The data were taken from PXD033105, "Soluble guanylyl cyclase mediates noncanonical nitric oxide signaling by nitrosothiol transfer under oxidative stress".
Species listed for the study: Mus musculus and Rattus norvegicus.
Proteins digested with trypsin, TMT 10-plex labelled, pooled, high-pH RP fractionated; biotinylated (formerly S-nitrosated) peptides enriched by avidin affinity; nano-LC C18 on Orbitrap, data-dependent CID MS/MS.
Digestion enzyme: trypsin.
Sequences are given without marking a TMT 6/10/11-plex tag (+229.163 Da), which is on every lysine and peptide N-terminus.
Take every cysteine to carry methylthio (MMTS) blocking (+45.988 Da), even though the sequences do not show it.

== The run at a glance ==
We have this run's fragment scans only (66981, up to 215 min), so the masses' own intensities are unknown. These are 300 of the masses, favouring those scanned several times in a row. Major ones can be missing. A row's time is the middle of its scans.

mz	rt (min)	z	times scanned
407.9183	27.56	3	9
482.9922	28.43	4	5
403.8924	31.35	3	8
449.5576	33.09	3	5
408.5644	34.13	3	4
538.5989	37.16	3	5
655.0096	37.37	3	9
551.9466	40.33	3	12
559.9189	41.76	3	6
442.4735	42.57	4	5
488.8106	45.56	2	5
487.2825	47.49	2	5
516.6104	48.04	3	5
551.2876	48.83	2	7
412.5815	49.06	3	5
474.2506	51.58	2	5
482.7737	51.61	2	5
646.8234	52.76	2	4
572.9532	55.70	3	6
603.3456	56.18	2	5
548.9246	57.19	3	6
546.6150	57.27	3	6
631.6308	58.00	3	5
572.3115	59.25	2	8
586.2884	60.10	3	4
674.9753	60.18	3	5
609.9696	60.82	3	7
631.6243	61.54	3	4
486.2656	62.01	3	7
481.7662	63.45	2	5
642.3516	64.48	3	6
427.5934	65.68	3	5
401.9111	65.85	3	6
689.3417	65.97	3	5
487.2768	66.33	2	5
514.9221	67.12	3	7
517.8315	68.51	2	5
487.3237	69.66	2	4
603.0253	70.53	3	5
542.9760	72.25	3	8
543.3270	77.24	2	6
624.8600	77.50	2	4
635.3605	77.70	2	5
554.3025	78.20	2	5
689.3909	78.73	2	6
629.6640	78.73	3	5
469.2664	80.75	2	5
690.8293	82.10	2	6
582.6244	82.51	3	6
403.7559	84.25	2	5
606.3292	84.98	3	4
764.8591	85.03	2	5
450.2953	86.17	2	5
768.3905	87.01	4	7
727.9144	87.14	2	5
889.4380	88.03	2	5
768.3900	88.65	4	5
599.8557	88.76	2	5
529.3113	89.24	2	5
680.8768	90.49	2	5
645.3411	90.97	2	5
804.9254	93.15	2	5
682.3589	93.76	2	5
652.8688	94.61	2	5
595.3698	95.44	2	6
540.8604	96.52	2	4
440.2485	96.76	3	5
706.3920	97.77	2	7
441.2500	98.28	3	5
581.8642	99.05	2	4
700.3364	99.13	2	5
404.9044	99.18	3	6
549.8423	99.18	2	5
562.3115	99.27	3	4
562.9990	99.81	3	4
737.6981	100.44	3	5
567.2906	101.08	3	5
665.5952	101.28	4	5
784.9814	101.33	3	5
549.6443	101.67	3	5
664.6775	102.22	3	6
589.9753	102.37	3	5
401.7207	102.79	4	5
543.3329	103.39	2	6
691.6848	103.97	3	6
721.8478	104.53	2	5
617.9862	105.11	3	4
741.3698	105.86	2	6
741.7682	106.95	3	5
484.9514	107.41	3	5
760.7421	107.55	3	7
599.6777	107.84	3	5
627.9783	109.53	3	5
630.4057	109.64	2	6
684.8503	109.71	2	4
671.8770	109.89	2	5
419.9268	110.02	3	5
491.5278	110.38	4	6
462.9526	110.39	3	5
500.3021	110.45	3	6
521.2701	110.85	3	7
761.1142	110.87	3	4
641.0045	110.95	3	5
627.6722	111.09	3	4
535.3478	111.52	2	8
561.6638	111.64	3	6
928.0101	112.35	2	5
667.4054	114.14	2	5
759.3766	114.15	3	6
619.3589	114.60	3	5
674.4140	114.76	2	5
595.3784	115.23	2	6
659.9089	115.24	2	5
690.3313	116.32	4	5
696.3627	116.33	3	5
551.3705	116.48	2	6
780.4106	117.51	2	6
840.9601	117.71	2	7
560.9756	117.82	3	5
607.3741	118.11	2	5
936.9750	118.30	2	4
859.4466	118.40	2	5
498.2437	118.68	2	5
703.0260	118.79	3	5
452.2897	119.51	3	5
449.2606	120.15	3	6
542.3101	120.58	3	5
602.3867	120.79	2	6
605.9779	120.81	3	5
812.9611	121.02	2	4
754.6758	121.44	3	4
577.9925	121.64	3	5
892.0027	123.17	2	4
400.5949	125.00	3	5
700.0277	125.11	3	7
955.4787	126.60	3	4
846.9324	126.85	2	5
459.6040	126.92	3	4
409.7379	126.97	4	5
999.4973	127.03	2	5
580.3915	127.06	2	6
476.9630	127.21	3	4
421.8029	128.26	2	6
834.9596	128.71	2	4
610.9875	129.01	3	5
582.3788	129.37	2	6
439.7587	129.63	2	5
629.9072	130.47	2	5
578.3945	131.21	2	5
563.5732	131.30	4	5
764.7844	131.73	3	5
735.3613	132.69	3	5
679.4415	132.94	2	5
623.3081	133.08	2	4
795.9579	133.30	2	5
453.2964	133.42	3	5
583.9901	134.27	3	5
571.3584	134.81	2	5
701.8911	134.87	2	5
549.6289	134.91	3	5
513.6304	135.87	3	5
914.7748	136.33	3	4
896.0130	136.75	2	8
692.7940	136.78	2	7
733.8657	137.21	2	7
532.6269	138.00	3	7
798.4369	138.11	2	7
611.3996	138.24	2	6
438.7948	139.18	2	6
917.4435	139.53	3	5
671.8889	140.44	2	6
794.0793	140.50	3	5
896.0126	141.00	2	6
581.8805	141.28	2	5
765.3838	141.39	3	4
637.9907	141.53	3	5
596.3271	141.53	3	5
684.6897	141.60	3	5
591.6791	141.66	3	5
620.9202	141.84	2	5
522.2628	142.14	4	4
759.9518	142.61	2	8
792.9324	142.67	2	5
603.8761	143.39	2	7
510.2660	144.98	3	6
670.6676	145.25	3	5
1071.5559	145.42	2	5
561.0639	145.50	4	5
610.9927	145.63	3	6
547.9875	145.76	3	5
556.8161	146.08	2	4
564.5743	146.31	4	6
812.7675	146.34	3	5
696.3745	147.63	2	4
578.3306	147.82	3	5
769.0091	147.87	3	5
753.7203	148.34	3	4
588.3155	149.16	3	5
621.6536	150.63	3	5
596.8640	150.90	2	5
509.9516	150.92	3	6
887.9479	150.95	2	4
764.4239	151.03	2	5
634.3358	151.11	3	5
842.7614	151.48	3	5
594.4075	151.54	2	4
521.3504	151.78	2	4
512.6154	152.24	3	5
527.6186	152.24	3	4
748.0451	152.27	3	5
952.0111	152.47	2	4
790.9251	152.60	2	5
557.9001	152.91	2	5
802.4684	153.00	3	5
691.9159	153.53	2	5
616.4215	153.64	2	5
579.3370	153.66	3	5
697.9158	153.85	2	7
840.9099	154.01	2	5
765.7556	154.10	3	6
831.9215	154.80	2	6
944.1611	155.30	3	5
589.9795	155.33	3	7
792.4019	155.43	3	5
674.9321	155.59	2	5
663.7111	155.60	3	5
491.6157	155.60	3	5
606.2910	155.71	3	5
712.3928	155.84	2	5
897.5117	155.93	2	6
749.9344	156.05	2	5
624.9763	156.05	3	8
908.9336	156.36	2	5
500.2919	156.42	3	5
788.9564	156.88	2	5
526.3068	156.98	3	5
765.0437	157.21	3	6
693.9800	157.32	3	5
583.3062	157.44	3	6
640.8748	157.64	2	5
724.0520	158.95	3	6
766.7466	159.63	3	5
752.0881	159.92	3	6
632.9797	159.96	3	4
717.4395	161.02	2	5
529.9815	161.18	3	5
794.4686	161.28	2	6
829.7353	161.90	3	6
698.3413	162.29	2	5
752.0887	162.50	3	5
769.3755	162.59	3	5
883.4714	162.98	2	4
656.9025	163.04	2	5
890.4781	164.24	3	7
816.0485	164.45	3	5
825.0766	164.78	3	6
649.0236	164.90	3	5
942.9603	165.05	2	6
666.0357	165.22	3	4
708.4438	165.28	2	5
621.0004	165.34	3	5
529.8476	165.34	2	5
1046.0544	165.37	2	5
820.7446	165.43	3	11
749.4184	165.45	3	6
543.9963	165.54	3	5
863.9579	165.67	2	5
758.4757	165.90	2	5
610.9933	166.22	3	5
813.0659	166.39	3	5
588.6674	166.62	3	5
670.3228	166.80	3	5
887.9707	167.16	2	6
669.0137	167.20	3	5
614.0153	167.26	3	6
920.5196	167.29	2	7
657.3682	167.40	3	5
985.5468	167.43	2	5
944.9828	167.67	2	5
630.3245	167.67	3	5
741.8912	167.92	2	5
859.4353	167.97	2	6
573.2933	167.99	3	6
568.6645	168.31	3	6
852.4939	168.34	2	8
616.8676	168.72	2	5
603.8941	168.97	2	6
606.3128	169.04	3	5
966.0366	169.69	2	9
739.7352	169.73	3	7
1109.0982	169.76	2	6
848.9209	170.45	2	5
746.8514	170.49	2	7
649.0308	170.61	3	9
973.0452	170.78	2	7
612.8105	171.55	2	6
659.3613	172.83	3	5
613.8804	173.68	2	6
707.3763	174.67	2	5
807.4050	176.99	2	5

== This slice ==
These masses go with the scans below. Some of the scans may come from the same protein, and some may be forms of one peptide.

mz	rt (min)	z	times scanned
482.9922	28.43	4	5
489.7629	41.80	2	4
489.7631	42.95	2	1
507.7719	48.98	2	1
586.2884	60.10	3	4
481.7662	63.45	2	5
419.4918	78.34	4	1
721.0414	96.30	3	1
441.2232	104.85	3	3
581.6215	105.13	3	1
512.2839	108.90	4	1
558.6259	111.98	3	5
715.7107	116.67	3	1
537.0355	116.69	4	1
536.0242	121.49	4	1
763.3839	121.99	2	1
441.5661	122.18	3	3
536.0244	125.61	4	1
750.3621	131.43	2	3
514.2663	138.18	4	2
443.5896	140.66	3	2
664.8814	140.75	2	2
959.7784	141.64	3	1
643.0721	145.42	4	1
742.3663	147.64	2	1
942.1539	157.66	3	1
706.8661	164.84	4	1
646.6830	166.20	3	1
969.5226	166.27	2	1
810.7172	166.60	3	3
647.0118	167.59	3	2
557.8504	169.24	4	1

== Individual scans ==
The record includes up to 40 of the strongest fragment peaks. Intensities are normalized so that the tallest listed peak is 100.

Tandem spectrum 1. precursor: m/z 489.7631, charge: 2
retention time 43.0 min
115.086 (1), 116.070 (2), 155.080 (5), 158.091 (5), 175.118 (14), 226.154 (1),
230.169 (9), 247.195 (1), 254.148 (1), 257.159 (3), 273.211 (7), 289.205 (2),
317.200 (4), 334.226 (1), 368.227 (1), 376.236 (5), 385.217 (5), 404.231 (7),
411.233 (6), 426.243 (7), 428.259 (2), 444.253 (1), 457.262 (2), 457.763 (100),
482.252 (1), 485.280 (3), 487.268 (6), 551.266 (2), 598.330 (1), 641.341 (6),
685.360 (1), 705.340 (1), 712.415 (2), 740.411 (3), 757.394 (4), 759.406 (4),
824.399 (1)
Assignment: SSM[+15.9949]PGVR
Estimated confidence: 0.99
Peak annotations:
  175.118 y1
  428.259 y4
  317.200 b1
  404.231 b2
  551.266 b3
  705.340 b5
  158.091 y1-NH3
  257.159 y2-NH3
  411.233 y4-NH3
  598.330 y6-CH4SO
  487.268 b3-CH4SO
  641.341 b5-CH4SO
  740.411 b6-CH4SO
  289.205 a1
  376.236 a2
  457.763 precursor-CH4SO 2+
  254.148 int PGV
  230.169 cleaved tag

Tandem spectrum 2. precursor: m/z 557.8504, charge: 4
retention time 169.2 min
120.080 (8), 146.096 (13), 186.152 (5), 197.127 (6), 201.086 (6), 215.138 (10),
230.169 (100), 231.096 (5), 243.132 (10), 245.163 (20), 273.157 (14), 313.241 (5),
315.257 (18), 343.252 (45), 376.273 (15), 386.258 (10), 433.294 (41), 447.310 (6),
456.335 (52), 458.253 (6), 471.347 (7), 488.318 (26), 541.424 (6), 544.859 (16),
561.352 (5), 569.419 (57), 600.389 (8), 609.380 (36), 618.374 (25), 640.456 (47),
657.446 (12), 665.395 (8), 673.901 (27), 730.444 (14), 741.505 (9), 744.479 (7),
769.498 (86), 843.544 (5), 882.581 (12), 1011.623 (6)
Assignment: ILLAELEQ[+0.9840]LKGQGK
Estimated confidence: 0.99
Peak annotations:
  376.273 y1
  433.294 y2
  561.352 y3
  618.374 y4
  488.318 y5 2+
  544.859 y6 2+
  609.380 y7 2+
  673.901 y8 2+
  730.444 y9 2+
  343.252 b1
  456.335 b2
  569.419 b3
  640.456 b4
  769.498 b5
  882.581 b6
  1011.623 b7
  665.395 y8-NH3 2+
  315.257 a1
  541.424 a3
  741.505 a5
  201.086 int AE
  215.138 int EL-CO
  243.132 int EL
  471.347 int LK
  600.389 int Q[+0.9840]LK
  230.169 cleaved tag

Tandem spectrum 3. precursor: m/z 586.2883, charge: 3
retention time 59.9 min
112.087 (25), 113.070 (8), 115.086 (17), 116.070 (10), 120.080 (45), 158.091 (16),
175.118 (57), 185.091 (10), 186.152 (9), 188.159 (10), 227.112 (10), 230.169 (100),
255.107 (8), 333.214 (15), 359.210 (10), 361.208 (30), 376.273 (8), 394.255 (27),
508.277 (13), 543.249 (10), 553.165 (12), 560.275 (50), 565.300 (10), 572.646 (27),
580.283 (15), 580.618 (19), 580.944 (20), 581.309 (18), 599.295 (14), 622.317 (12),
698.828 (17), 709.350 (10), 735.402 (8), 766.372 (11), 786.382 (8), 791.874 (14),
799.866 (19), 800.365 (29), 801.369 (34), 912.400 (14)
Assignment: MFGGSGTSSRPSSNR
Estimated confidence: 0.99
Peak annotations:
  175.118 y1
  560.275 y5
  698.828 y14 2+
  361.208 b1
  508.277 b2
  565.300 b3
  622.317 b4
  709.350 b5
  766.372 b6
  599.295 b10 2+
  791.874 b14 2+
  158.091 y1-NH3
  543.249 y5-NH3
  786.382 y7-NH3
  333.214 a1
  580.283 precursor-H2O 3+
  580.618 precursor-NH3 3+
  185.091 int PS
  112.087 immonium R-NH3
  120.080 immonium F
  230.169 cleaved tag

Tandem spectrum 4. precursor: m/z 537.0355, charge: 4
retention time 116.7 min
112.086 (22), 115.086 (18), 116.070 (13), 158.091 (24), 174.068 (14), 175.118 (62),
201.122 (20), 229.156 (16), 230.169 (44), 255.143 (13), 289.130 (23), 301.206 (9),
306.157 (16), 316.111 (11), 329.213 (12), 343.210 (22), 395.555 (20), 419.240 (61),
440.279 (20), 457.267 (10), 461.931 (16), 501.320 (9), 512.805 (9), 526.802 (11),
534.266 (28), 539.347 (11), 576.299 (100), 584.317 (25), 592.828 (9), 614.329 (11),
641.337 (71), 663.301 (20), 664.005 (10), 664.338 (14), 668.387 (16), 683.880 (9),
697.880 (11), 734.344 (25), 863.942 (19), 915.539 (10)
Assignment: ARVEVERDNLAEDIMR
Estimated confidence: 0.99
Peak annotations:
  175.118 y1
  306.157 y2
  419.240 y3
  534.266 y4
  663.301 y5
  734.344 y6
  301.206 b1
  229.156 b2 2+
  343.210 b4 2+
  457.267 b6 2+
  592.828 b8 2+
  395.555 b8 3+
  863.942 b13 2+
  576.299 b13 3+
  158.091 y1-NH3
  289.130 y2-NH3
  440.279 b2-NH3
  539.347 b3-NH3
  668.387 b4-NH3
  526.802 b7-NH3 2+
  584.317 b8-NH3 2+
  641.337 b9-NH3 2+
  697.880 b10-NH3 2+
  316.111 int AED
  112.086 immonium R-NH3
  230.169 cleaved tag

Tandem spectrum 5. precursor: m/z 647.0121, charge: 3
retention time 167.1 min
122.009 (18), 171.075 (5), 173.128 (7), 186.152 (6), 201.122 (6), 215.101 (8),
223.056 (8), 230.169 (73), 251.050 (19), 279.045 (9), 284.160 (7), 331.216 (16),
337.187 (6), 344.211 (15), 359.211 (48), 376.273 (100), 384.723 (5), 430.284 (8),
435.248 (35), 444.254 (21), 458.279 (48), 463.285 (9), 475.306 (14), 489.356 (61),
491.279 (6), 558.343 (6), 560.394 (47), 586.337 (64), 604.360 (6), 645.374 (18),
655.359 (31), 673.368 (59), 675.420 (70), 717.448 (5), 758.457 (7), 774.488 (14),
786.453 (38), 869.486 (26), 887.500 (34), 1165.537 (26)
Assignment: Q[+0.9840]VQSLTCEVDALK
Estimated confidence: 0.99
Peak annotations:
  376.273 y1
  489.356 y2
  560.394 y3
  675.420 y4
  774.488 y5
  359.211 b1
  458.279 b2
  586.337 b3
  673.368 b4
  786.453 b5
  887.500 b6
  1165.537 b8
  655.359 b4-H2O
  869.486 b6-H2O
  331.216 a1
  430.284 a2
  558.343 a3
  645.374 a4
  758.457 a5
  173.128 int SL-CO
  201.122 int SL
  215.101 int VD
  223.056 int TC-CO
  251.050 int TC
  279.045 int CE
  230.169 cleaved tag

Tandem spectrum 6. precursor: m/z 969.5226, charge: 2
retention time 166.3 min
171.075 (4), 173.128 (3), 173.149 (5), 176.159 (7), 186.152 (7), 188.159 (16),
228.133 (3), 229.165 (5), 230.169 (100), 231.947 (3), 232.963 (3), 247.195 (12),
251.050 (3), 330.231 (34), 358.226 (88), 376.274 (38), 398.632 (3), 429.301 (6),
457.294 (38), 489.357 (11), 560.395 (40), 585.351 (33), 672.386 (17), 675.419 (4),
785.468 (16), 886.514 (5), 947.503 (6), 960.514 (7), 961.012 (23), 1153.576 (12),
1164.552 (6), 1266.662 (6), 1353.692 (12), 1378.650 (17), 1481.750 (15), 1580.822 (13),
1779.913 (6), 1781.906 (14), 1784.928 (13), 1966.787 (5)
Relative to scan 5, this peptide measures about 0.98 Da lighter. Recurring here: that scan's y1, y2, y3 and y4. Shifted by that mass: that scan's b1 to 358.226, b2 to 457.294, b3 to 585.351, b4 to 672.386, b5 to 785.468.
Assignment: QVQSLTCEVDALK
Estimated confidence: 0.99
Peak annotations:
  376.274 y1
  489.357 y2
  560.395 y3
  675.419 y4
  1153.576 y8
  1266.662 y9
  1353.692 y10
  1481.750 y11
  1580.822 y12
  358.226 b1
  457.294 b2
  585.351 b3
  672.386 b4
  785.468 b5
  886.514 b6
  1164.552 b8
  1378.650 b10
  330.231 a1
  429.301 a2
  960.514 precursor-H2O 2+
  961.012 precursor-NH3 2+
  228.133 int VQ
  251.050 int TC
  230.169 cleaved tag

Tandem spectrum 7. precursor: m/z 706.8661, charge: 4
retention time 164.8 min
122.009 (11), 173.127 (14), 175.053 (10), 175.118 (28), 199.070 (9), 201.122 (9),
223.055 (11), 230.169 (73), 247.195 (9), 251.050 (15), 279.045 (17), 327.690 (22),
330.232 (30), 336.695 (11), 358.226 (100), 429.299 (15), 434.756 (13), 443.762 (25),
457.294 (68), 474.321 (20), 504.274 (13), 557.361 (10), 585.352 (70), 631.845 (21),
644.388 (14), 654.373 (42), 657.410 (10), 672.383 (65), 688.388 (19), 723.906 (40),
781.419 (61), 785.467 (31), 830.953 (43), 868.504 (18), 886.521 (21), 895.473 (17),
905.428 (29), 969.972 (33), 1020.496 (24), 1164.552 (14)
Relative to scan 6, this peptide measures about 886.40 Da heavier. Shared peaks include scan 6's b1, b2, b3, b4, b5, b6 and b8.
Assignment: QVQSLTCEVDALKGTNESLER
Estimated confidence: 0.99
Peak annotations:
  175.118 y1
  504.274 y4
  905.428 y8
  631.845 y9 2+
  688.388 y10 2+
  723.906 y11 2+
  781.419 y12 2+
  830.953 y13 2+
  895.473 y14 2+
  969.972 y15 2+
  1020.496 y16 2+
  358.226 b1
  457.294 b2
  585.352 b3
  672.383 b4
  785.467 b5
  886.521 b6
  1164.552 b8
  654.373 b4-H2O
  868.504 b6-H2O
  330.232 a1
  429.299 a2
  557.361 a3
  644.388 a4
  173.127 int SL-CO
  201.122 int SL
  223.055 int TC-CO
  251.050 int TC
  279.045 int CE
  657.410 int DALK
  230.169 cleaved tag

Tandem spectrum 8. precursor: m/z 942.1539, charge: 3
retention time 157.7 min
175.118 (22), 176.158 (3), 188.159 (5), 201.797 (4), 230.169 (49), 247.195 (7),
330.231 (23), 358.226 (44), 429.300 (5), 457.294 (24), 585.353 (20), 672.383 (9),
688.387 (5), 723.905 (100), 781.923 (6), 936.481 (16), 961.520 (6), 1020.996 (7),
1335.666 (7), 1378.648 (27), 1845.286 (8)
The same neutral mass as scan 7, in a different charge state, but 7 min earlier. The peaks in common include that scan's b1, b2, b3, b4, y1, y10 2+ and y11 2+.
Assignment: QVQSLTCEVDALKGTNESLER
Estimated confidence: 0.90
Peak annotations:
  175.118 y1
  688.387 y10 2+
  723.905 y11 2+
  358.226 b1
  457.294 b2
  585.353 b3
  672.383 b4
  1378.648 b10
  330.231 a1
  429.300 a2
  936.481 precursor-NH3 3+
  230.169 cleaved tag

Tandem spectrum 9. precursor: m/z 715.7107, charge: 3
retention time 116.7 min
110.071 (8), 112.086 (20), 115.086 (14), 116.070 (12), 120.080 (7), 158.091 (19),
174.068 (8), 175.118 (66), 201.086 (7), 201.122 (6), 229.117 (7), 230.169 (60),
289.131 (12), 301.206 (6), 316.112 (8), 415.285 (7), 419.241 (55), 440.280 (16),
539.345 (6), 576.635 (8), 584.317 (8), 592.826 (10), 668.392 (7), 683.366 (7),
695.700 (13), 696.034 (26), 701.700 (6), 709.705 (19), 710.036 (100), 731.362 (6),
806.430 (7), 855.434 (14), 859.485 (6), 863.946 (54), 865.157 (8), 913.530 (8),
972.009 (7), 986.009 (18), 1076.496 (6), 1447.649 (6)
Same neutral mass as scan 4, at another charge and at about the same time. Shared peaks include that scan's b1, b8 2+, b13 2+, y1 and y3.
Assignment: ARVEVERDNLAEDIMR
Estimated confidence: 0.90
Peak annotations:
  175.118 y1
  419.241 y3
  1076.496 y9
  301.206 b1
  913.530 b6
  592.826 b8 2+
  806.430 b12 2+
  863.946 b13 2+
  986.009 b15 2+
  158.091 y1-NH3
  289.131 y2-NH3
  440.280 b2-NH3
  539.345 b3-NH3
  668.392 b4-NH3
  584.317 b8-NH3 2+
  855.434 b13-NH3 2+
  709.705 precursor-H2O 3+
  710.036 precursor-NH3 3+
  201.086 int AE
  201.122 int VE-CO
  229.117 int VE
  316.112 int AED
  112.086 immonium R-NH3
  230.169 cleaved tag

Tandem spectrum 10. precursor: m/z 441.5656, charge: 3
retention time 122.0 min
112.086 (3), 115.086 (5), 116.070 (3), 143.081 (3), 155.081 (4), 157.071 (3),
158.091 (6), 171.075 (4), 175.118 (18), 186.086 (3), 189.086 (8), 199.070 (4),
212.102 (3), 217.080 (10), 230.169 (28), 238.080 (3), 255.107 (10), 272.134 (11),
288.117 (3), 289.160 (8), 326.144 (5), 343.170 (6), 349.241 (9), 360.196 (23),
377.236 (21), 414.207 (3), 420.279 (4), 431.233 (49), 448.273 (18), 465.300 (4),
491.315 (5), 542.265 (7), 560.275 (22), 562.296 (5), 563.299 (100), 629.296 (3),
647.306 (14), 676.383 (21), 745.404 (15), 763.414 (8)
Assignment: FADLSEAANR
Estimated confidence: 0.99
Peak annotations:
  175.118 y1
  289.160 y2
  360.196 y3
  431.233 y4
  560.275 y5
  647.306 y6
  377.236 b1
  448.273 b2
  563.299 b3
  676.383 b4
  763.414 b5
  158.091 y1-NH3
  272.134 y2-NH3
  343.170 y3-NH3
  414.207 y4-NH3
  542.265 y5-H2O
  629.296 y6-H2O
  745.404 b5-H2O
  349.241 a1
  420.279 a2
  115.086 int AA-CO
  143.081 int AA
  186.086 int AN
  189.086 int SE-CO
  199.070 int SE-H2O
  217.080 int SE
  288.117 int SEA
  112.086 immonium R-NH3
  230.169 cleaved tag

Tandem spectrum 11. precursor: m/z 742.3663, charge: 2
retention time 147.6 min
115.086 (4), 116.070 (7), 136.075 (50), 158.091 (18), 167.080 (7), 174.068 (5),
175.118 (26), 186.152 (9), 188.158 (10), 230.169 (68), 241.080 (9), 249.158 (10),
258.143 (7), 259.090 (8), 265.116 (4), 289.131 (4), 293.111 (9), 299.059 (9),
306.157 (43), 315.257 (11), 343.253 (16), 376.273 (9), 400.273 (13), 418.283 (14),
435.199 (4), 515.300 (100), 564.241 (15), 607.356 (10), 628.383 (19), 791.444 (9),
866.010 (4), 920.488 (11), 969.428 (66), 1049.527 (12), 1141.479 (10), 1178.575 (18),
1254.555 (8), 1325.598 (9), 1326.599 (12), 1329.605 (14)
Assignment: LGDLYEEEMR
Estimated confidence: 0.99
Peak annotations:
  175.118 y1
  306.157 y2
  435.199 y3
  564.241 y4
  969.428 y7
  1141.479 y9
  343.253 b1
  400.273 b2
  515.300 b3
  628.383 b4
  791.444 b5
  920.488 b6
  1049.527 b7
  1178.575 b8
  158.091 y1-NH3
  289.131 y2-NH3
  315.257 a1
  241.080 int EE-H2O
  259.090 int EE
  265.116 int YE-CO
  293.111 int YE
  136.075 immonium Y
  230.169 cleaved tag

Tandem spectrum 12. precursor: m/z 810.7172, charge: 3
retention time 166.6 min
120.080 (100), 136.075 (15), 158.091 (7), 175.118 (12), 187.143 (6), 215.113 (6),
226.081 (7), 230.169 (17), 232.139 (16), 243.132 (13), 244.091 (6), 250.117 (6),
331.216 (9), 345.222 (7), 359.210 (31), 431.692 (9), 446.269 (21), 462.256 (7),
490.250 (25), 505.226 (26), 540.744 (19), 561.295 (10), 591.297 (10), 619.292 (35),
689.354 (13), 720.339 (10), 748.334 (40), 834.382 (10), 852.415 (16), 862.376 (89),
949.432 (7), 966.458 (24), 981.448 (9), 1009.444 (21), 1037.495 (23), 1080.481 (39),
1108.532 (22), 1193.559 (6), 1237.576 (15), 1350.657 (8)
Assignment: EMEENFALEAANYQDTIGR
Estimated confidence: 0.99
Peak annotations:
  175.118 y1
  232.139 y2
  345.222 y3
  446.269 y4
  561.295 y5
  689.354 y6
  852.415 y7
  966.458 y8
  1037.495 y9
  1108.532 y10
  1237.576 y11
  1350.657 y12
  359.210 b1
  490.250 b2
  619.292 b3
  748.334 b4
  862.376 b5
  1009.444 b6
  1080.481 b7
  1193.559 b8
  158.091 y1-NH3
  215.113 y2-NH3
  949.432 y8-NH3
  331.216 a1
  462.256 a2
  591.297 a3
  720.339 a4
  834.382 a5
  981.448 a6
  226.081 int EN-H2O
  243.132 int LE
  244.091 int EN
  120.080 immonium F
  136.075 immonium Y
  230.169 cleaved tag

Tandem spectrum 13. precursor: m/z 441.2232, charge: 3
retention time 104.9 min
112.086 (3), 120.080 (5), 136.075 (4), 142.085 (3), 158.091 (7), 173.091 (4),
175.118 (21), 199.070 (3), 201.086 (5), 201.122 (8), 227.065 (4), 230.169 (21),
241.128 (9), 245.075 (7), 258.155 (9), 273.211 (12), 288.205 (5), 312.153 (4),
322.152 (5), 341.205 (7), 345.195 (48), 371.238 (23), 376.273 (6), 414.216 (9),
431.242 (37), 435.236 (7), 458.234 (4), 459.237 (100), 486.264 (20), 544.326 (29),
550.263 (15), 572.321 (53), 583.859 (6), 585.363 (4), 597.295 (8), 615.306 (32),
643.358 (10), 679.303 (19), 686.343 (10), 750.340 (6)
Assignment: DNLAEDIM[+15.9949]R
Estimated confidence: 0.99
Peak annotations:
  175.118 y1
  322.152 y2
  435.236 y3
  550.263 y4
  679.303 y5
  750.340 y6
  345.195 b1
  459.237 b2
  572.321 b3
  643.358 b4
  158.091 y1-NH3
  258.155 y2-CH4SO
  371.238 y3-CH4SO
  486.264 y4-CH4SO
  615.306 y5-CH4SO
  686.343 y6-CH4SO
  431.242 a2
  544.326 a3
  173.091 int AE-CO
  201.086 int AE
  227.065 int ED-H2O
  245.075 int ED
  112.086 immonium R-NH3
  230.169 cleaved tag

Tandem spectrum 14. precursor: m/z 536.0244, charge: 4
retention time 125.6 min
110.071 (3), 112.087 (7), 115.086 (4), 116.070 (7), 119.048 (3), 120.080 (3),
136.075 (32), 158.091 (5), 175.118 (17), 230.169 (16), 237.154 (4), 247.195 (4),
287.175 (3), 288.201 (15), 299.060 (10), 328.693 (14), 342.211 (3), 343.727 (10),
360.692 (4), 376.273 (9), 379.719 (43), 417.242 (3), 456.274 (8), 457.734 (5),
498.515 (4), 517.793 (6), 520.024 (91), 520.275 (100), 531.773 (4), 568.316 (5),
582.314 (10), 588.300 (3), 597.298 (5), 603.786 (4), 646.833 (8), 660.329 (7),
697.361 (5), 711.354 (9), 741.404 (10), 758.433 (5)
Assignment: SRLGDLYEEEM[+15.9949]RELR
Estimated confidence: 0.99
Peak annotations:
  175.118 y1
  288.201 y2
  417.242 y3
  287.175 y4 2+
  360.692 y5 2+
  237.154 b2 2+
  758.433 b5
  379.719 b5 2+
  517.793 b7 2+
  582.314 b8 2+
  646.833 b9 2+
  711.354 b10 2+
  158.091 y1-NH3
  328.693 y5-CH4SO 2+
  456.274 b2-NH3
  741.404 b5-NH3
  520.024 precursor-CH4SO 4+
  112.087 immonium R-NH3
  136.075 immonium Y
  230.169 cleaved tag
  520.275 precursor-CH4SO 4+ isotope

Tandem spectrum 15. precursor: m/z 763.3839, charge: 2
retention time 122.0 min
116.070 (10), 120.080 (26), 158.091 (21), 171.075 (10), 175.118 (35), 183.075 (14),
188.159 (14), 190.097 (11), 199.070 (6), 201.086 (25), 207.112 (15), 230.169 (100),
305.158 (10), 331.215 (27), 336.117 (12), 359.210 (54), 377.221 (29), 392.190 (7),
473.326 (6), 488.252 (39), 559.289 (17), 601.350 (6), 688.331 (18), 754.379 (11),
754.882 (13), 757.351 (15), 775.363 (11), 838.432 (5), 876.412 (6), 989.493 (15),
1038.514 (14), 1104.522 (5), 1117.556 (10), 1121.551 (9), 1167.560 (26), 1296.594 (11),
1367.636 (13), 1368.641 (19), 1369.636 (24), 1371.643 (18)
Assignment: EEAESTLQSFR
Estimated confidence: 0.99
Peak annotations:
  175.118 y1
  838.432 y7
  1038.514 y9
  1167.560 y10
  359.210 b1
  488.252 b2
  559.289 b3
  688.331 b4
  775.363 b5
  876.412 b6
  989.493 b7
  1117.556 b8
  158.091 y1-NH3
  305.158 y2-NH3
  392.190 y3-NH3
  757.351 b5-H2O
  331.215 a1
  754.379 precursor-H2O 2+
  183.075 int EA-H2O
  201.086 int EA
  120.080 immonium F
  230.169 cleaved tag
  754.882 precursor-H2O 2+ isotope

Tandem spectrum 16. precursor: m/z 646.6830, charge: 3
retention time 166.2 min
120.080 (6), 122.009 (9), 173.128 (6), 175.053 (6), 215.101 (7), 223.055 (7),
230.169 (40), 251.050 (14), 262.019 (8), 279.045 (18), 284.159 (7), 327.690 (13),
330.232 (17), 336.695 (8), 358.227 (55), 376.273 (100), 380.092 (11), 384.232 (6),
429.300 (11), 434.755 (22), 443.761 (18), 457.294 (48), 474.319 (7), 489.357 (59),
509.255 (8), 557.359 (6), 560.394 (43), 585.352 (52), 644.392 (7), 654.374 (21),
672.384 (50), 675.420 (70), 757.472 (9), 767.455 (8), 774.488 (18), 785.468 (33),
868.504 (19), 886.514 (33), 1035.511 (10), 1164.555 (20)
The same neutral mass as scan 6, at another charge and at about the same time. The peaks in common include that scan's b4, b5, b6, b8, y1, y2, y3 and y4.
Assignment: QVQSLTCEVDALK
Estimated confidence: 0.99
Peak annotations:
  376.273 y1
  489.357 y2
  560.394 y3
  675.420 y4
  774.488 y5
  358.227 b1
  457.294 b2
  585.352 b3
  672.384 b4
  785.468 b5
  886.514 b6
  1035.511 b7
  1164.555 b8
  654.374 b4-H2O
  767.455 b5-H2O
  868.504 b6-H2O
  330.232 a1
  429.300 a2
  557.359 a3
  644.392 a4
  757.472 a5
  215.101 int VD
  223.055 int TC-CO
  251.050 int TC
  279.045 int CE
  380.092 int TCE
  230.169 cleaved tag

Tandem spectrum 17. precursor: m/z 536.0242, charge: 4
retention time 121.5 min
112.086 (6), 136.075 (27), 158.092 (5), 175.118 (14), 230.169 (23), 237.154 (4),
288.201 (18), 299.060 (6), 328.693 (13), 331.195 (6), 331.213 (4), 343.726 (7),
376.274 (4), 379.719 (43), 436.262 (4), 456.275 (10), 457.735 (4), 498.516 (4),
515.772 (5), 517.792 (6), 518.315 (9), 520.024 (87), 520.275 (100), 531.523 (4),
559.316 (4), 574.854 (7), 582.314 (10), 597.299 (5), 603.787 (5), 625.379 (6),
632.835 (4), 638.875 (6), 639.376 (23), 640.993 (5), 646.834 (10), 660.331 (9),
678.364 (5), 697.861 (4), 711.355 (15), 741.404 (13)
Same precursor as scan 14, but 4 min earlier. The peaks in common include that scan's b2 2+, b5 2+, b7 2+, b8 2+, b9 2+, b10 2+, y1 and y2.
Assignment: SRLGDLYEEEM[+15.9949]RELR
Estimated confidence: 0.99
Peak annotations:
  175.118 y1
  288.201 y2
  237.154 b2 2+
  379.719 b5 2+
  436.262 b6 2+
  517.792 b7 2+
  582.314 b8 2+
  646.834 b9 2+
  711.355 b10 2+
  158.092 y1-NH3
  456.275 b2-NH3
  741.404 b5-NH3
  520.024 precursor-CH4SO 4+
  531.523 precursor-H2O 4+
  112.086 immonium R-NH3
  136.075 immonium Y
  230.169 cleaved tag
  520.275 precursor-CH4SO 4+ isotope

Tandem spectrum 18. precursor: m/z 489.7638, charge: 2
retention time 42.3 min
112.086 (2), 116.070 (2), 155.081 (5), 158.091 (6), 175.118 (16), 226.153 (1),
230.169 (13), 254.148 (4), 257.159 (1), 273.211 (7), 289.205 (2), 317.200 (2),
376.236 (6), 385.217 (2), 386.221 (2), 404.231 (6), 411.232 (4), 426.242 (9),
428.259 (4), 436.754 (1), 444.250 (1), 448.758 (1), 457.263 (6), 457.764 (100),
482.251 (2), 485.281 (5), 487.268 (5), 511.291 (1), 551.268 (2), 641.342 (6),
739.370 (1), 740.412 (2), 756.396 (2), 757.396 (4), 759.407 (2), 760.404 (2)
Same precursor as scan 1. Recurring here: scan 1's b1, b2, b3, y1 and y4.
Assignment: SSM[+15.9949]PGVR
Estimated confidence: 0.95
Peak annotations:
  175.118 y1
  428.259 y4
  317.200 b1
  404.231 b2
  551.268 b3
  158.091 y1-NH3
  257.159 y2-NH3
  411.232 y4-NH3
  386.221 b2-H2O
  487.268 b3-CH4SO
  641.342 b5-CH4SO
  740.412 b6-CH4SO
  289.205 a1
  376.236 a2
  457.764 precursor-CH4SO 2+
  254.148 int PGV
  112.086 immonium R-NH3
  230.169 cleaved tag

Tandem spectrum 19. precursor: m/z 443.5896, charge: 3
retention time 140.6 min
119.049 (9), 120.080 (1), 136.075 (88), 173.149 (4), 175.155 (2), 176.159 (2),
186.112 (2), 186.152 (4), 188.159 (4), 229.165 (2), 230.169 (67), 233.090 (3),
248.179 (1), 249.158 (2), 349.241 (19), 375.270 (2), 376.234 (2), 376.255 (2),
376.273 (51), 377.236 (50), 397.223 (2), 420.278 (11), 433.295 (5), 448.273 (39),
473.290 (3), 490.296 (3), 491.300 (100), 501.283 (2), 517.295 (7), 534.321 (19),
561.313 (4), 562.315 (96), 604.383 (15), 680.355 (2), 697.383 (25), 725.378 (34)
Assignment: FANYIDK
Estimated confidence: 0.99
Peak annotations:
  376.273 y1
  491.300 y2
  604.383 y3
  377.236 b1
  448.273 b2
  562.315 b3
  725.378 b4
  473.290 y2-H2O
  349.241 a1
  420.278 a2
  534.321 a3
  697.383 a4
  120.080 immonium F
  136.075 immonium Y
  230.169 cleaved tag

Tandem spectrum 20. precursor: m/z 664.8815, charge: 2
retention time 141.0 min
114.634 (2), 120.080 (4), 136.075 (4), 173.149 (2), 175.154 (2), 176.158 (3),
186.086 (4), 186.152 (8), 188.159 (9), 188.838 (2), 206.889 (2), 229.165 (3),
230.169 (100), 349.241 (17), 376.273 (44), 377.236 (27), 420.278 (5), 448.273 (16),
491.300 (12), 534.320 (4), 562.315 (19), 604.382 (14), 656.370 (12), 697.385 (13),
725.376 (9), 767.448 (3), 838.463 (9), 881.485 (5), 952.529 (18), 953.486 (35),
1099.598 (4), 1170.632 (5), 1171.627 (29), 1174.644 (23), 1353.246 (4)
Same neutral mass as scan 19, at another charge and at about the same time. Shared peaks include that scan's b1, b2, b3, b4, y1, y2 and y3.
Assignment: FANYIDK
Estimated confidence: 0.99
Peak annotations:
  376.273 y1
  491.300 y2
  604.382 y3
  767.448 y4
  881.485 y5
  952.529 y6
  377.236 b1
  448.273 b2
  562.315 b3
  725.376 b4
  838.463 b5
  953.486 b6
  349.241 a1
  420.278 a2
  534.320 a3
  697.385 a4
  656.370 precursor-NH3 2+
  186.086 int AN
  120.080 immonium F
  136.075 immonium Y
  230.169 cleaved tag

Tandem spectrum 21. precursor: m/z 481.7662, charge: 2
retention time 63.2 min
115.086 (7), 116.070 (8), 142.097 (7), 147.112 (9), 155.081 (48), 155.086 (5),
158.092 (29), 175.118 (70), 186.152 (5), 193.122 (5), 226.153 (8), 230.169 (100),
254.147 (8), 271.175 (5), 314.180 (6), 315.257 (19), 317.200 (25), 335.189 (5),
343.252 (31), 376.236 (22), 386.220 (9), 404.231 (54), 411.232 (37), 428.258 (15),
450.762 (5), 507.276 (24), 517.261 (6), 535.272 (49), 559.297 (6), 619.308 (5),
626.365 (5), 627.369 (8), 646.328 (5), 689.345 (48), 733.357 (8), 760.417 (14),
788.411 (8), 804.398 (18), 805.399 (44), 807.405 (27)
Compared with scan 1, the neutral mass is about 15.99 Da lighter. Shared peaks include that scan's b1, b2, y1 and y4. Moved by the same mass: that scan's b3 to 535.272, b5 to 689.345.
Assignment: SSMPGVR
Estimated confidence: 0.99
Peak annotations:
  175.118 y1
  428.258 y4
  559.297 y5
  646.328 y6
  317.200 b1
  404.231 b2
  535.272 b3
  689.345 b5
  788.411 b6
  158.092 y1-NH3
  314.180 y3-NH3
  411.232 y4-NH3
  386.220 b2-H2O
  517.261 b3-H2O
  376.236 a2
  507.276 a3
  760.417 a6
  155.081 int PG
  254.147 int PGV
  230.169 cleaved tag

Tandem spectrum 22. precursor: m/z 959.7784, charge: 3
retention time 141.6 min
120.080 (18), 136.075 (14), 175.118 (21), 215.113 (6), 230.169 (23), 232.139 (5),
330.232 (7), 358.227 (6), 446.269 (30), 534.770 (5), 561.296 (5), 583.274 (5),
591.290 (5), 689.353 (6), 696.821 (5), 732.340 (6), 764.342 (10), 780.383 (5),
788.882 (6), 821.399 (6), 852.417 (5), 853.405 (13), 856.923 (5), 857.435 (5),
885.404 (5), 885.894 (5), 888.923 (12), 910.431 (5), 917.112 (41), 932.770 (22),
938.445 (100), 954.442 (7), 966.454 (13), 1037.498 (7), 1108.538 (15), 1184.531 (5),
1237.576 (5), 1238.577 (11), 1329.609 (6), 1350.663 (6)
Against scan 12, this peptide measures about 447.18 Da heavier. The peaks in common include that scan's y5, y6, y7, y8, y9, y10, y11 and y12.
Assignment: QM[+15.9949]REM[+15.9949]EENFALEAANYQDTIGR
Estimated confidence: 0.99
Peak annotations:
  175.118 y1
  232.139 y2
  446.269 y4
  561.296 y5
  689.353 y6
  852.417 y7
  966.454 y8
  1037.498 y9
  1108.538 y10
  1237.576 y11
  1350.663 y12
  358.227 b1
  764.342 b10 2+
  885.404 b12 2+
  215.113 y2-NH3
  330.232 a1
  938.445 precursor-CH4SO 3+
  120.080 immonium F
  136.075 immonium Y
  230.169 cleaved tag

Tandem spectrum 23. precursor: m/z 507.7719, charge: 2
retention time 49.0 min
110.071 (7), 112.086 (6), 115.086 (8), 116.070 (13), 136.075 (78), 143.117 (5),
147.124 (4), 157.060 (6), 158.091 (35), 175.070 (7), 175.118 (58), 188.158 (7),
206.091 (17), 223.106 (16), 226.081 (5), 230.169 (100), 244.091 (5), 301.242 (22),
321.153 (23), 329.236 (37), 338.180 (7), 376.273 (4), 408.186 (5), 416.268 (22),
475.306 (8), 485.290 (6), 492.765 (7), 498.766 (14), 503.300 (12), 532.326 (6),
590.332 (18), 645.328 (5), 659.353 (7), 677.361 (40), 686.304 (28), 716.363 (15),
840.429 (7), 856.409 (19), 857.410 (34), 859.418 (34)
Assignment: VSSSSYR
Estimated confidence: 0.99
Peak annotations:
  175.118 y1
  338.180 y2
  686.304 y6
  329.236 b1
  416.268 b2
  503.300 b3
  590.332 b4
  677.361 b5
  840.429 b6
  158.091 y1-NH3
  321.153 y2-NH3
  408.186 y3-NH3
  485.290 b3-H2O
  659.353 b5-H2O
  301.242 a1
  475.306 a3
  498.766 precursor-H2O 2+
  157.060 int SS-H2O
  175.070 int SS
  112.086 immonium R-NH3
  136.075 immonium Y
  230.169 cleaved tag

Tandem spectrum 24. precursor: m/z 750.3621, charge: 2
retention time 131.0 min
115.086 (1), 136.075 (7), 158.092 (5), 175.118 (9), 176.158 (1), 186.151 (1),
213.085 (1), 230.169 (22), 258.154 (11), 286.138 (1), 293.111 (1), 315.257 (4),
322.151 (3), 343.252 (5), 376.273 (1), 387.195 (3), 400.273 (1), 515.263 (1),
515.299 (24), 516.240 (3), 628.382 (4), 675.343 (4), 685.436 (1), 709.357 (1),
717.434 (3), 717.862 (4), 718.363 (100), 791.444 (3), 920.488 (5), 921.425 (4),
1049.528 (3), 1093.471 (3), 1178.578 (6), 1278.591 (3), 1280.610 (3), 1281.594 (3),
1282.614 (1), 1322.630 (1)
Against scan 11, this peptide measures about 15.99 Da heavier. Recurring here: scan 11's b2, b3, b4, b5, b6, b7, b8 and y1. Moved by the same mass: scan 11's y2 to 322.151.
Assignment: LGDLYEEEM[+15.9949]R
Estimated confidence: 0.99
Peak annotations:
  175.118 y1
  322.151 y2
  343.252 b1
  400.273 b2
  515.299 b3
  628.382 b4
  791.444 b5
  920.488 b6
  1049.528 b7
  1178.578 b8
  158.092 y1-NH3
  258.154 y2-CH4SO
  387.195 y3-CH4SO
  516.240 y4-CH4SO
  921.425 y7-CH4SO
  1093.471 y9-CH4SO
  315.257 a1
  718.363 precursor-CH4SO 2+
  286.138 int GDL
  136.075 immonium Y
  230.169 cleaved tag

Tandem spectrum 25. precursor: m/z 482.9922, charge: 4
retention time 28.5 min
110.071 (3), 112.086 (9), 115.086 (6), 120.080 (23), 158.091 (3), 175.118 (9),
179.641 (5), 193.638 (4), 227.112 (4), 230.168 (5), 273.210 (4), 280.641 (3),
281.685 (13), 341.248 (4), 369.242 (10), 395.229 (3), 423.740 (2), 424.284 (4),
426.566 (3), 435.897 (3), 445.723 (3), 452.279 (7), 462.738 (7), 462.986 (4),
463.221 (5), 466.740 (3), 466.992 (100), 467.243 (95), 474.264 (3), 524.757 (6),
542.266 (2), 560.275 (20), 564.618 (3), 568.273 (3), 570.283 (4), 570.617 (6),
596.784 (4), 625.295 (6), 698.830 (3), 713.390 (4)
Compared with scan 3, this peptide measures about 172.10 Da heavier. Recurring here: that scan's y1, y5 and y14 2+.
Assignment: RM[+15.9949]FGGSGTSSRPSSNR
Estimated confidence: 0.99
Peak annotations:
  175.118 y1
  463.221 y4
  560.275 y5
  280.641 y5 2+
  445.723 y8 2+
  524.757 y10 2+
  568.273 y11 2+
  596.784 y12 2+
  625.295 y13 2+
  698.830 y14 2+
  193.638 b1 2+
  158.091 y1-NH3
  542.266 y5-H2O
  466.992 precursor-CH4SO 4+
  112.086 immonium R-NH3
  120.080 immonium F
  230.168 cleaved tag
  467.243 precursor-CH4SO 4+ isotope

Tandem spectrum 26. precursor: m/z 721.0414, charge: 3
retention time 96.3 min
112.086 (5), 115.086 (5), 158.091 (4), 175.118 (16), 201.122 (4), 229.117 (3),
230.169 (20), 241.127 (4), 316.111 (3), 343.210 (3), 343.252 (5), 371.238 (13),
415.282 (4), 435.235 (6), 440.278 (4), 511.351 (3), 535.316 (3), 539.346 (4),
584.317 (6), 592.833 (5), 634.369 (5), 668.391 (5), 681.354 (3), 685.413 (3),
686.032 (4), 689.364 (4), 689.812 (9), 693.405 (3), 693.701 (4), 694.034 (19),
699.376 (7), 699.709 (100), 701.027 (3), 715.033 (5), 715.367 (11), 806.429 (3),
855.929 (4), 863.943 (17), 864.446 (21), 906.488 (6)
Against scan 4, this peptide measures about 15.99 Da heavier. The peaks in common include that scan's b4 2+, b8 2+, b13 2+ and y1. Moved by the same mass: scan 4's y3 to 435.235.
Assignment: ARVEVERDNLAEDIM[+15.9949]R
Estimated confidence: 0.90
Peak annotations:
  175.118 y1
  435.235 y3
  685.413 b4
  343.210 b4 2+
  535.316 b7 2+
  592.833 b8 2+
  806.429 b12 2+
  863.943 b13 2+
  158.091 y1-NH3
  371.238 y3-CH4SO
  440.278 b2-NH3
  539.346 b3-NH3
  668.391 b4-NH3
  584.317 b8-NH3 2+
  699.709 precursor-CH4SO 3+
  715.033 precursor-H2O 3+
  715.367 precursor-NH3 3+
  316.111 int AED
  112.086 immonium R-NH3
  230.169 cleaved tag
  864.446 b13 2+ isotope

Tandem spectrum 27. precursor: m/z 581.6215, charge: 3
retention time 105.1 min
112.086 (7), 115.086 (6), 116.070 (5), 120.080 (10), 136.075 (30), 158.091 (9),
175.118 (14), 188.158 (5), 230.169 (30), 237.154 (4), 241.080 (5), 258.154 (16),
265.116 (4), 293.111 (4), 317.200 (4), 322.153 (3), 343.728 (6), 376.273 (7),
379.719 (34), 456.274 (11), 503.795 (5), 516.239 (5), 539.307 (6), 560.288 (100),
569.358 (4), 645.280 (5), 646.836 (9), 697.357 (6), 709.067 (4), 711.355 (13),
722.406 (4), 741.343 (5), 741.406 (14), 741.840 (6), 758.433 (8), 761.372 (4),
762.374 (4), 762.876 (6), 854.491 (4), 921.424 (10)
Against scan 24, the neutral mass is about 243.13 Da heavier. Recurring here: scan 24's y1 and y2. Moved by the same mass: that scan's b3 to 758.433 (b5 here).
Assignment: SRLGDLYEEEM[+15.9949]R
Estimated confidence: 0.99
Peak annotations:
  175.118 y1
  322.153 y2
  317.200 b1
  237.154 b2 2+
  758.433 b5
  379.719 b5 2+
  646.836 b9 2+
  711.355 b10 2+
  158.091 y1-NH3
  258.154 y2-CH4SO
  516.239 y4-CH4SO
  645.280 y5-CH4SO
  921.424 y7-CH4SO
  456.274 b2-NH3
  569.358 b3-NH3
  741.406 b5-NH3
  854.491 b6-NH3
  560.288 precursor-CH4SO 3+
  112.086 immonium R-NH3
  136.075 immonium Y
  230.169 cleaved tag

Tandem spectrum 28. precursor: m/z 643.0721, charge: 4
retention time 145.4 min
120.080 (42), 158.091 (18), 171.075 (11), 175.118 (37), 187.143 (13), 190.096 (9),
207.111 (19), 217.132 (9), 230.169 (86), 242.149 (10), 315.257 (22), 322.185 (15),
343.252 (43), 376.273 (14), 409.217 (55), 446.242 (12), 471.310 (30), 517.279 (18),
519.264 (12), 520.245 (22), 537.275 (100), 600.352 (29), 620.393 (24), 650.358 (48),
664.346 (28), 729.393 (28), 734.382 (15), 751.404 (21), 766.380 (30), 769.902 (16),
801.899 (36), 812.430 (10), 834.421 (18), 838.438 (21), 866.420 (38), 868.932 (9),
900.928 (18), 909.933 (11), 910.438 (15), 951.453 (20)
Assignment: LQEEM[+15.9949]LQREEAESTLQSFR
Estimated confidence: 0.99
Peak annotations:
  175.118 y1
  322.185 y2
  409.217 y3
  537.275 y4
  650.358 y5
  751.404 y6
  838.438 y7
  343.252 b1
  471.310 b2
  600.352 b3
  729.393 b4
  766.380 b10 2+
  801.899 b11 2+
  866.420 b12 2+
  909.933 b13 2+
  158.091 y1-NH3
  519.264 y4-H2O
  520.245 y4-NH3
  734.382 y6-NH3
  812.430 b5-CH4SO
  900.928 b13-H2O 2+
  951.453 b14-H2O 2+
  315.257 a1
  242.149 int LQ
  120.080 immonium F
  230.169 cleaved tag
  910.438 b13 2+ isotope

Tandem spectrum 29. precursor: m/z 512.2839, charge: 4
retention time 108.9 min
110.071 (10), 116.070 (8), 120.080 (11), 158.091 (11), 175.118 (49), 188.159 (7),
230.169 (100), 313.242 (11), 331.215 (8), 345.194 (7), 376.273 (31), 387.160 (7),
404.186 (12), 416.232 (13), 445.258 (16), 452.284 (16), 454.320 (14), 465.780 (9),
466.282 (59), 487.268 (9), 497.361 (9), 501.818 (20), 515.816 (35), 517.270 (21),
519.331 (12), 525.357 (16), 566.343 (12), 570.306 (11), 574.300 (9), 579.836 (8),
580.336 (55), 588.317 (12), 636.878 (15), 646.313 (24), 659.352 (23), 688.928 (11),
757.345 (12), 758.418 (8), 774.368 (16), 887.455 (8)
Assignment: TNEKVELQELNDR
Estimated confidence: 0.99
Peak annotations:
  175.118 y1
  404.186 y3
  517.270 y4
  646.313 y5
  774.368 y6
  887.455 y7
  331.215 b1
  445.258 b2
  574.300 b3
  466.282 b4 2+
  515.816 b5 2+
  580.336 b6 2+
  636.878 b7 2+
  158.091 y1-NH3
  387.160 y3-NH3
  757.345 y6-NH3
  230.169 cleaved tag

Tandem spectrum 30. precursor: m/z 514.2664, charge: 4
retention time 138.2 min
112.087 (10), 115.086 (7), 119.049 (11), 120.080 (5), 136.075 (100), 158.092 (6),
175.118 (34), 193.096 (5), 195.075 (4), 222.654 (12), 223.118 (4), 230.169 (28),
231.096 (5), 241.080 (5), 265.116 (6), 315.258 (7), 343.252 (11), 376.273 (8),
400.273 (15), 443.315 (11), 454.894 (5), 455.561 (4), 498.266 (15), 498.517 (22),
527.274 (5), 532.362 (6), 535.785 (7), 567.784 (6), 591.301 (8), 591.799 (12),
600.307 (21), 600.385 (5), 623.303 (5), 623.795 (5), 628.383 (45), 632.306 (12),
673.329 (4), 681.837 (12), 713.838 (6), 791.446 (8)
Relative to scan 24, this peptide measures about 554.33 Da heavier. Recurring here: scan 24's b1, b2, b4, b5 and y1.
Assignment: LGDLYEEEM[+15.9949]RELRR
Estimated confidence: 0.99
Peak annotations:
  175.118 y1
  222.654 y3 2+
  567.784 y8 2+
  632.306 y9 2+
  713.838 y10 2+
  343.252 b1
  400.273 b2
  628.383 b4
  791.446 b5
  158.092 y1-NH3
  535.785 y8-CH4SO 2+
  600.307 y9-CH4SO 2+
  623.303 y9-H2O 2+
  623.795 y9-NH3 2+
  681.837 y10-CH4SO 2+
  315.258 a1
  600.385 a4
  498.266 precursor-CH4SO 4+
  112.087 immonium R-NH3
  136.075 immonium Y
  230.169 cleaved tag
  498.517 precursor-CH4SO 4+ isotope

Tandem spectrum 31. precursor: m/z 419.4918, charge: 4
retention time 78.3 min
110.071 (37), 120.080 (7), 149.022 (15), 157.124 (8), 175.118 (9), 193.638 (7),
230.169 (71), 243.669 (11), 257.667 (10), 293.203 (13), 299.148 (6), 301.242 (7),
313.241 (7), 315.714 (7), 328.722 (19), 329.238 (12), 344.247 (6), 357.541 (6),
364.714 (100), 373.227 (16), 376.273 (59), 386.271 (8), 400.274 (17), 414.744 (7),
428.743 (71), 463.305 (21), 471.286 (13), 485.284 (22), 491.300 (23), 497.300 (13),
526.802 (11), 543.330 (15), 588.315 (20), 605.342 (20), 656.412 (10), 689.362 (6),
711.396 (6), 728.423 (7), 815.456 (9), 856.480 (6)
Assignment: RQVDQLTNDK
Estimated confidence: 0.99
Peak annotations:
  376.273 y1
  491.300 y2
  605.342 y3
  386.271 b1
  193.638 b1 2+
  257.667 b2 2+
  728.423 b4
  364.714 b4 2+
  856.480 b5
  428.743 b5 2+
  485.284 b6 2+
  588.315 y3-NH3
  689.362 y4-NH3
  497.300 b2-NH3
  711.396 b4-NH3
  526.802 b7-H2O 2+
  230.169 cleaved tag

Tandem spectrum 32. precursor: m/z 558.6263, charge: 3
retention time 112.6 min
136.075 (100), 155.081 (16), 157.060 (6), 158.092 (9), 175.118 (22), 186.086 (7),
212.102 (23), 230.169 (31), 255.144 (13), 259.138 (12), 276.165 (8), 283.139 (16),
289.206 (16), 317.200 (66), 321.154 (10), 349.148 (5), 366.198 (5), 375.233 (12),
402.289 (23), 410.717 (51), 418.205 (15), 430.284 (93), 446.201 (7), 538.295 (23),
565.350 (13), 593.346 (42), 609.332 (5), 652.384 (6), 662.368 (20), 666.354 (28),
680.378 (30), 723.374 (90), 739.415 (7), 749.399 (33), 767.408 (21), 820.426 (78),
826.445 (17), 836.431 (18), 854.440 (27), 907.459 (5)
Assignment: SLYSSSPGGAYVTR
Estimated confidence: 0.99
Peak annotations:
  175.118 y1
  276.165 y2
  375.233 y3
  538.295 y4
  609.332 y5
  666.354 y6
  723.374 y7
  820.426 y8
  410.717 y8 2+
  907.459 y9
  317.200 b1
  430.284 b2
  593.346 b3
  680.378 b4
  767.408 b5
  854.440 b6
  158.092 y1-NH3
  259.138 y2-NH3
  662.368 b4-H2O
  749.399 b5-H2O
  836.431 b6-H2O
  289.206 a1
  402.289 a2
  565.350 a3
  652.384 a4
  739.415 a5
  826.445 a6
  155.081 int PG
  186.086 int GGA
  212.102 int PGG
  283.139 int PGGA
  349.148 int GGAY
  446.201 int PGGAY
  136.075 immonium Y
  230.169 cleaved tag

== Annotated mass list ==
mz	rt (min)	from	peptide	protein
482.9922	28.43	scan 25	RM[+15.9949]FGGSGTSSRPSSNR	Vim
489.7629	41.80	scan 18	SSM[+15.9949]PGVR	Vim
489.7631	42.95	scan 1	SSM[+15.9949]PGVR	Vim
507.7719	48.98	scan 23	VSSSSYR	Vim (or a close relative)
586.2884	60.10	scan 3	MFGGSGTSSRPSSNR	Vim
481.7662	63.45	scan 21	SSMPGVR	Vim
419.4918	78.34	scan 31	RQVDQLTNDK	Vim
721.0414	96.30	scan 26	ARVEVERDNLAEDIM[+15.9949]R	Vim
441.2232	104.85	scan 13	DNLAEDIM[+15.9949]R	Vim
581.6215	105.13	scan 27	SRLGDLYEEEM[+15.9949]R	Vim
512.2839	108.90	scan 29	TNEKVELQELNDR	Vim (or a close relative)
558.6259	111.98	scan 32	SLYSSSPGGAYVTR	Vim
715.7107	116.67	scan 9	ARVEVERDNLAEDIMR	Vim
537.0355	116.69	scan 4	ARVEVERDNLAEDIMR	Vim
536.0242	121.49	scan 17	SRLGDLYEEEM[+15.9949]RELR	Vim
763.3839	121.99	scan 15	EEAESTLQSFR	Vim
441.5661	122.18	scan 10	FADLSEAANR	Vim
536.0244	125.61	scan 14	SRLGDLYEEEM[+15.9949]RELR	Vim
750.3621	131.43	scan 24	LGDLYEEEM[+15.9949]R	Vim
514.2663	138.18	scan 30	LGDLYEEEM[+15.9949]RELRR	Vim
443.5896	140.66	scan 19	FANYIDK	Vim
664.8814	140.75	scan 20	FANYIDK	Vim
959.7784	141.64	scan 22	QM[+15.9949]REM[+15.9949]EENFALEAANYQDTIGR	Vim
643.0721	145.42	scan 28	LQEEM[+15.9949]LQREEAESTLQSFR	Vim
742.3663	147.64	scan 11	LGDLYEEEMR	Vim
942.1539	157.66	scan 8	QVQSLTCEVDALKGTNESLER	Vim
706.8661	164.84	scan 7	QVQSLTCEVDALKGTNESLER	Vim
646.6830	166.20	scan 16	QVQSLTCEVDALK	Vim
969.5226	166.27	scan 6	QVQSLTCEVDALK	Vim
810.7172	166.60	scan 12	EMEENFALEAANYQDTIGR	Vim
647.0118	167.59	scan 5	Q[+0.9840]VQSLTCEVDALK	Vim
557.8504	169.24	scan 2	ILLAELEQ[+0.9840]LKGQGK	Vim

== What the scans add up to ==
- Scans 1, 2, 3, 4, 5, 6, 7, 8, 9, 10, 11, 12, 13, 14, 15, 16, 17, 18, 19, 20, 21, 22, 23, 24, 25, 26, 27, 28, 29, 30, 31 and 32: 22 peptides of Vimentin (Vim, P31000, Rattus norvegicus). These scans cover residues 6-28, 51-64, 72-78, 101-120, 130-184, 189-207, 295-304 and 322-364 of its 466 residues. 2 of the peptides could also come from a close relative.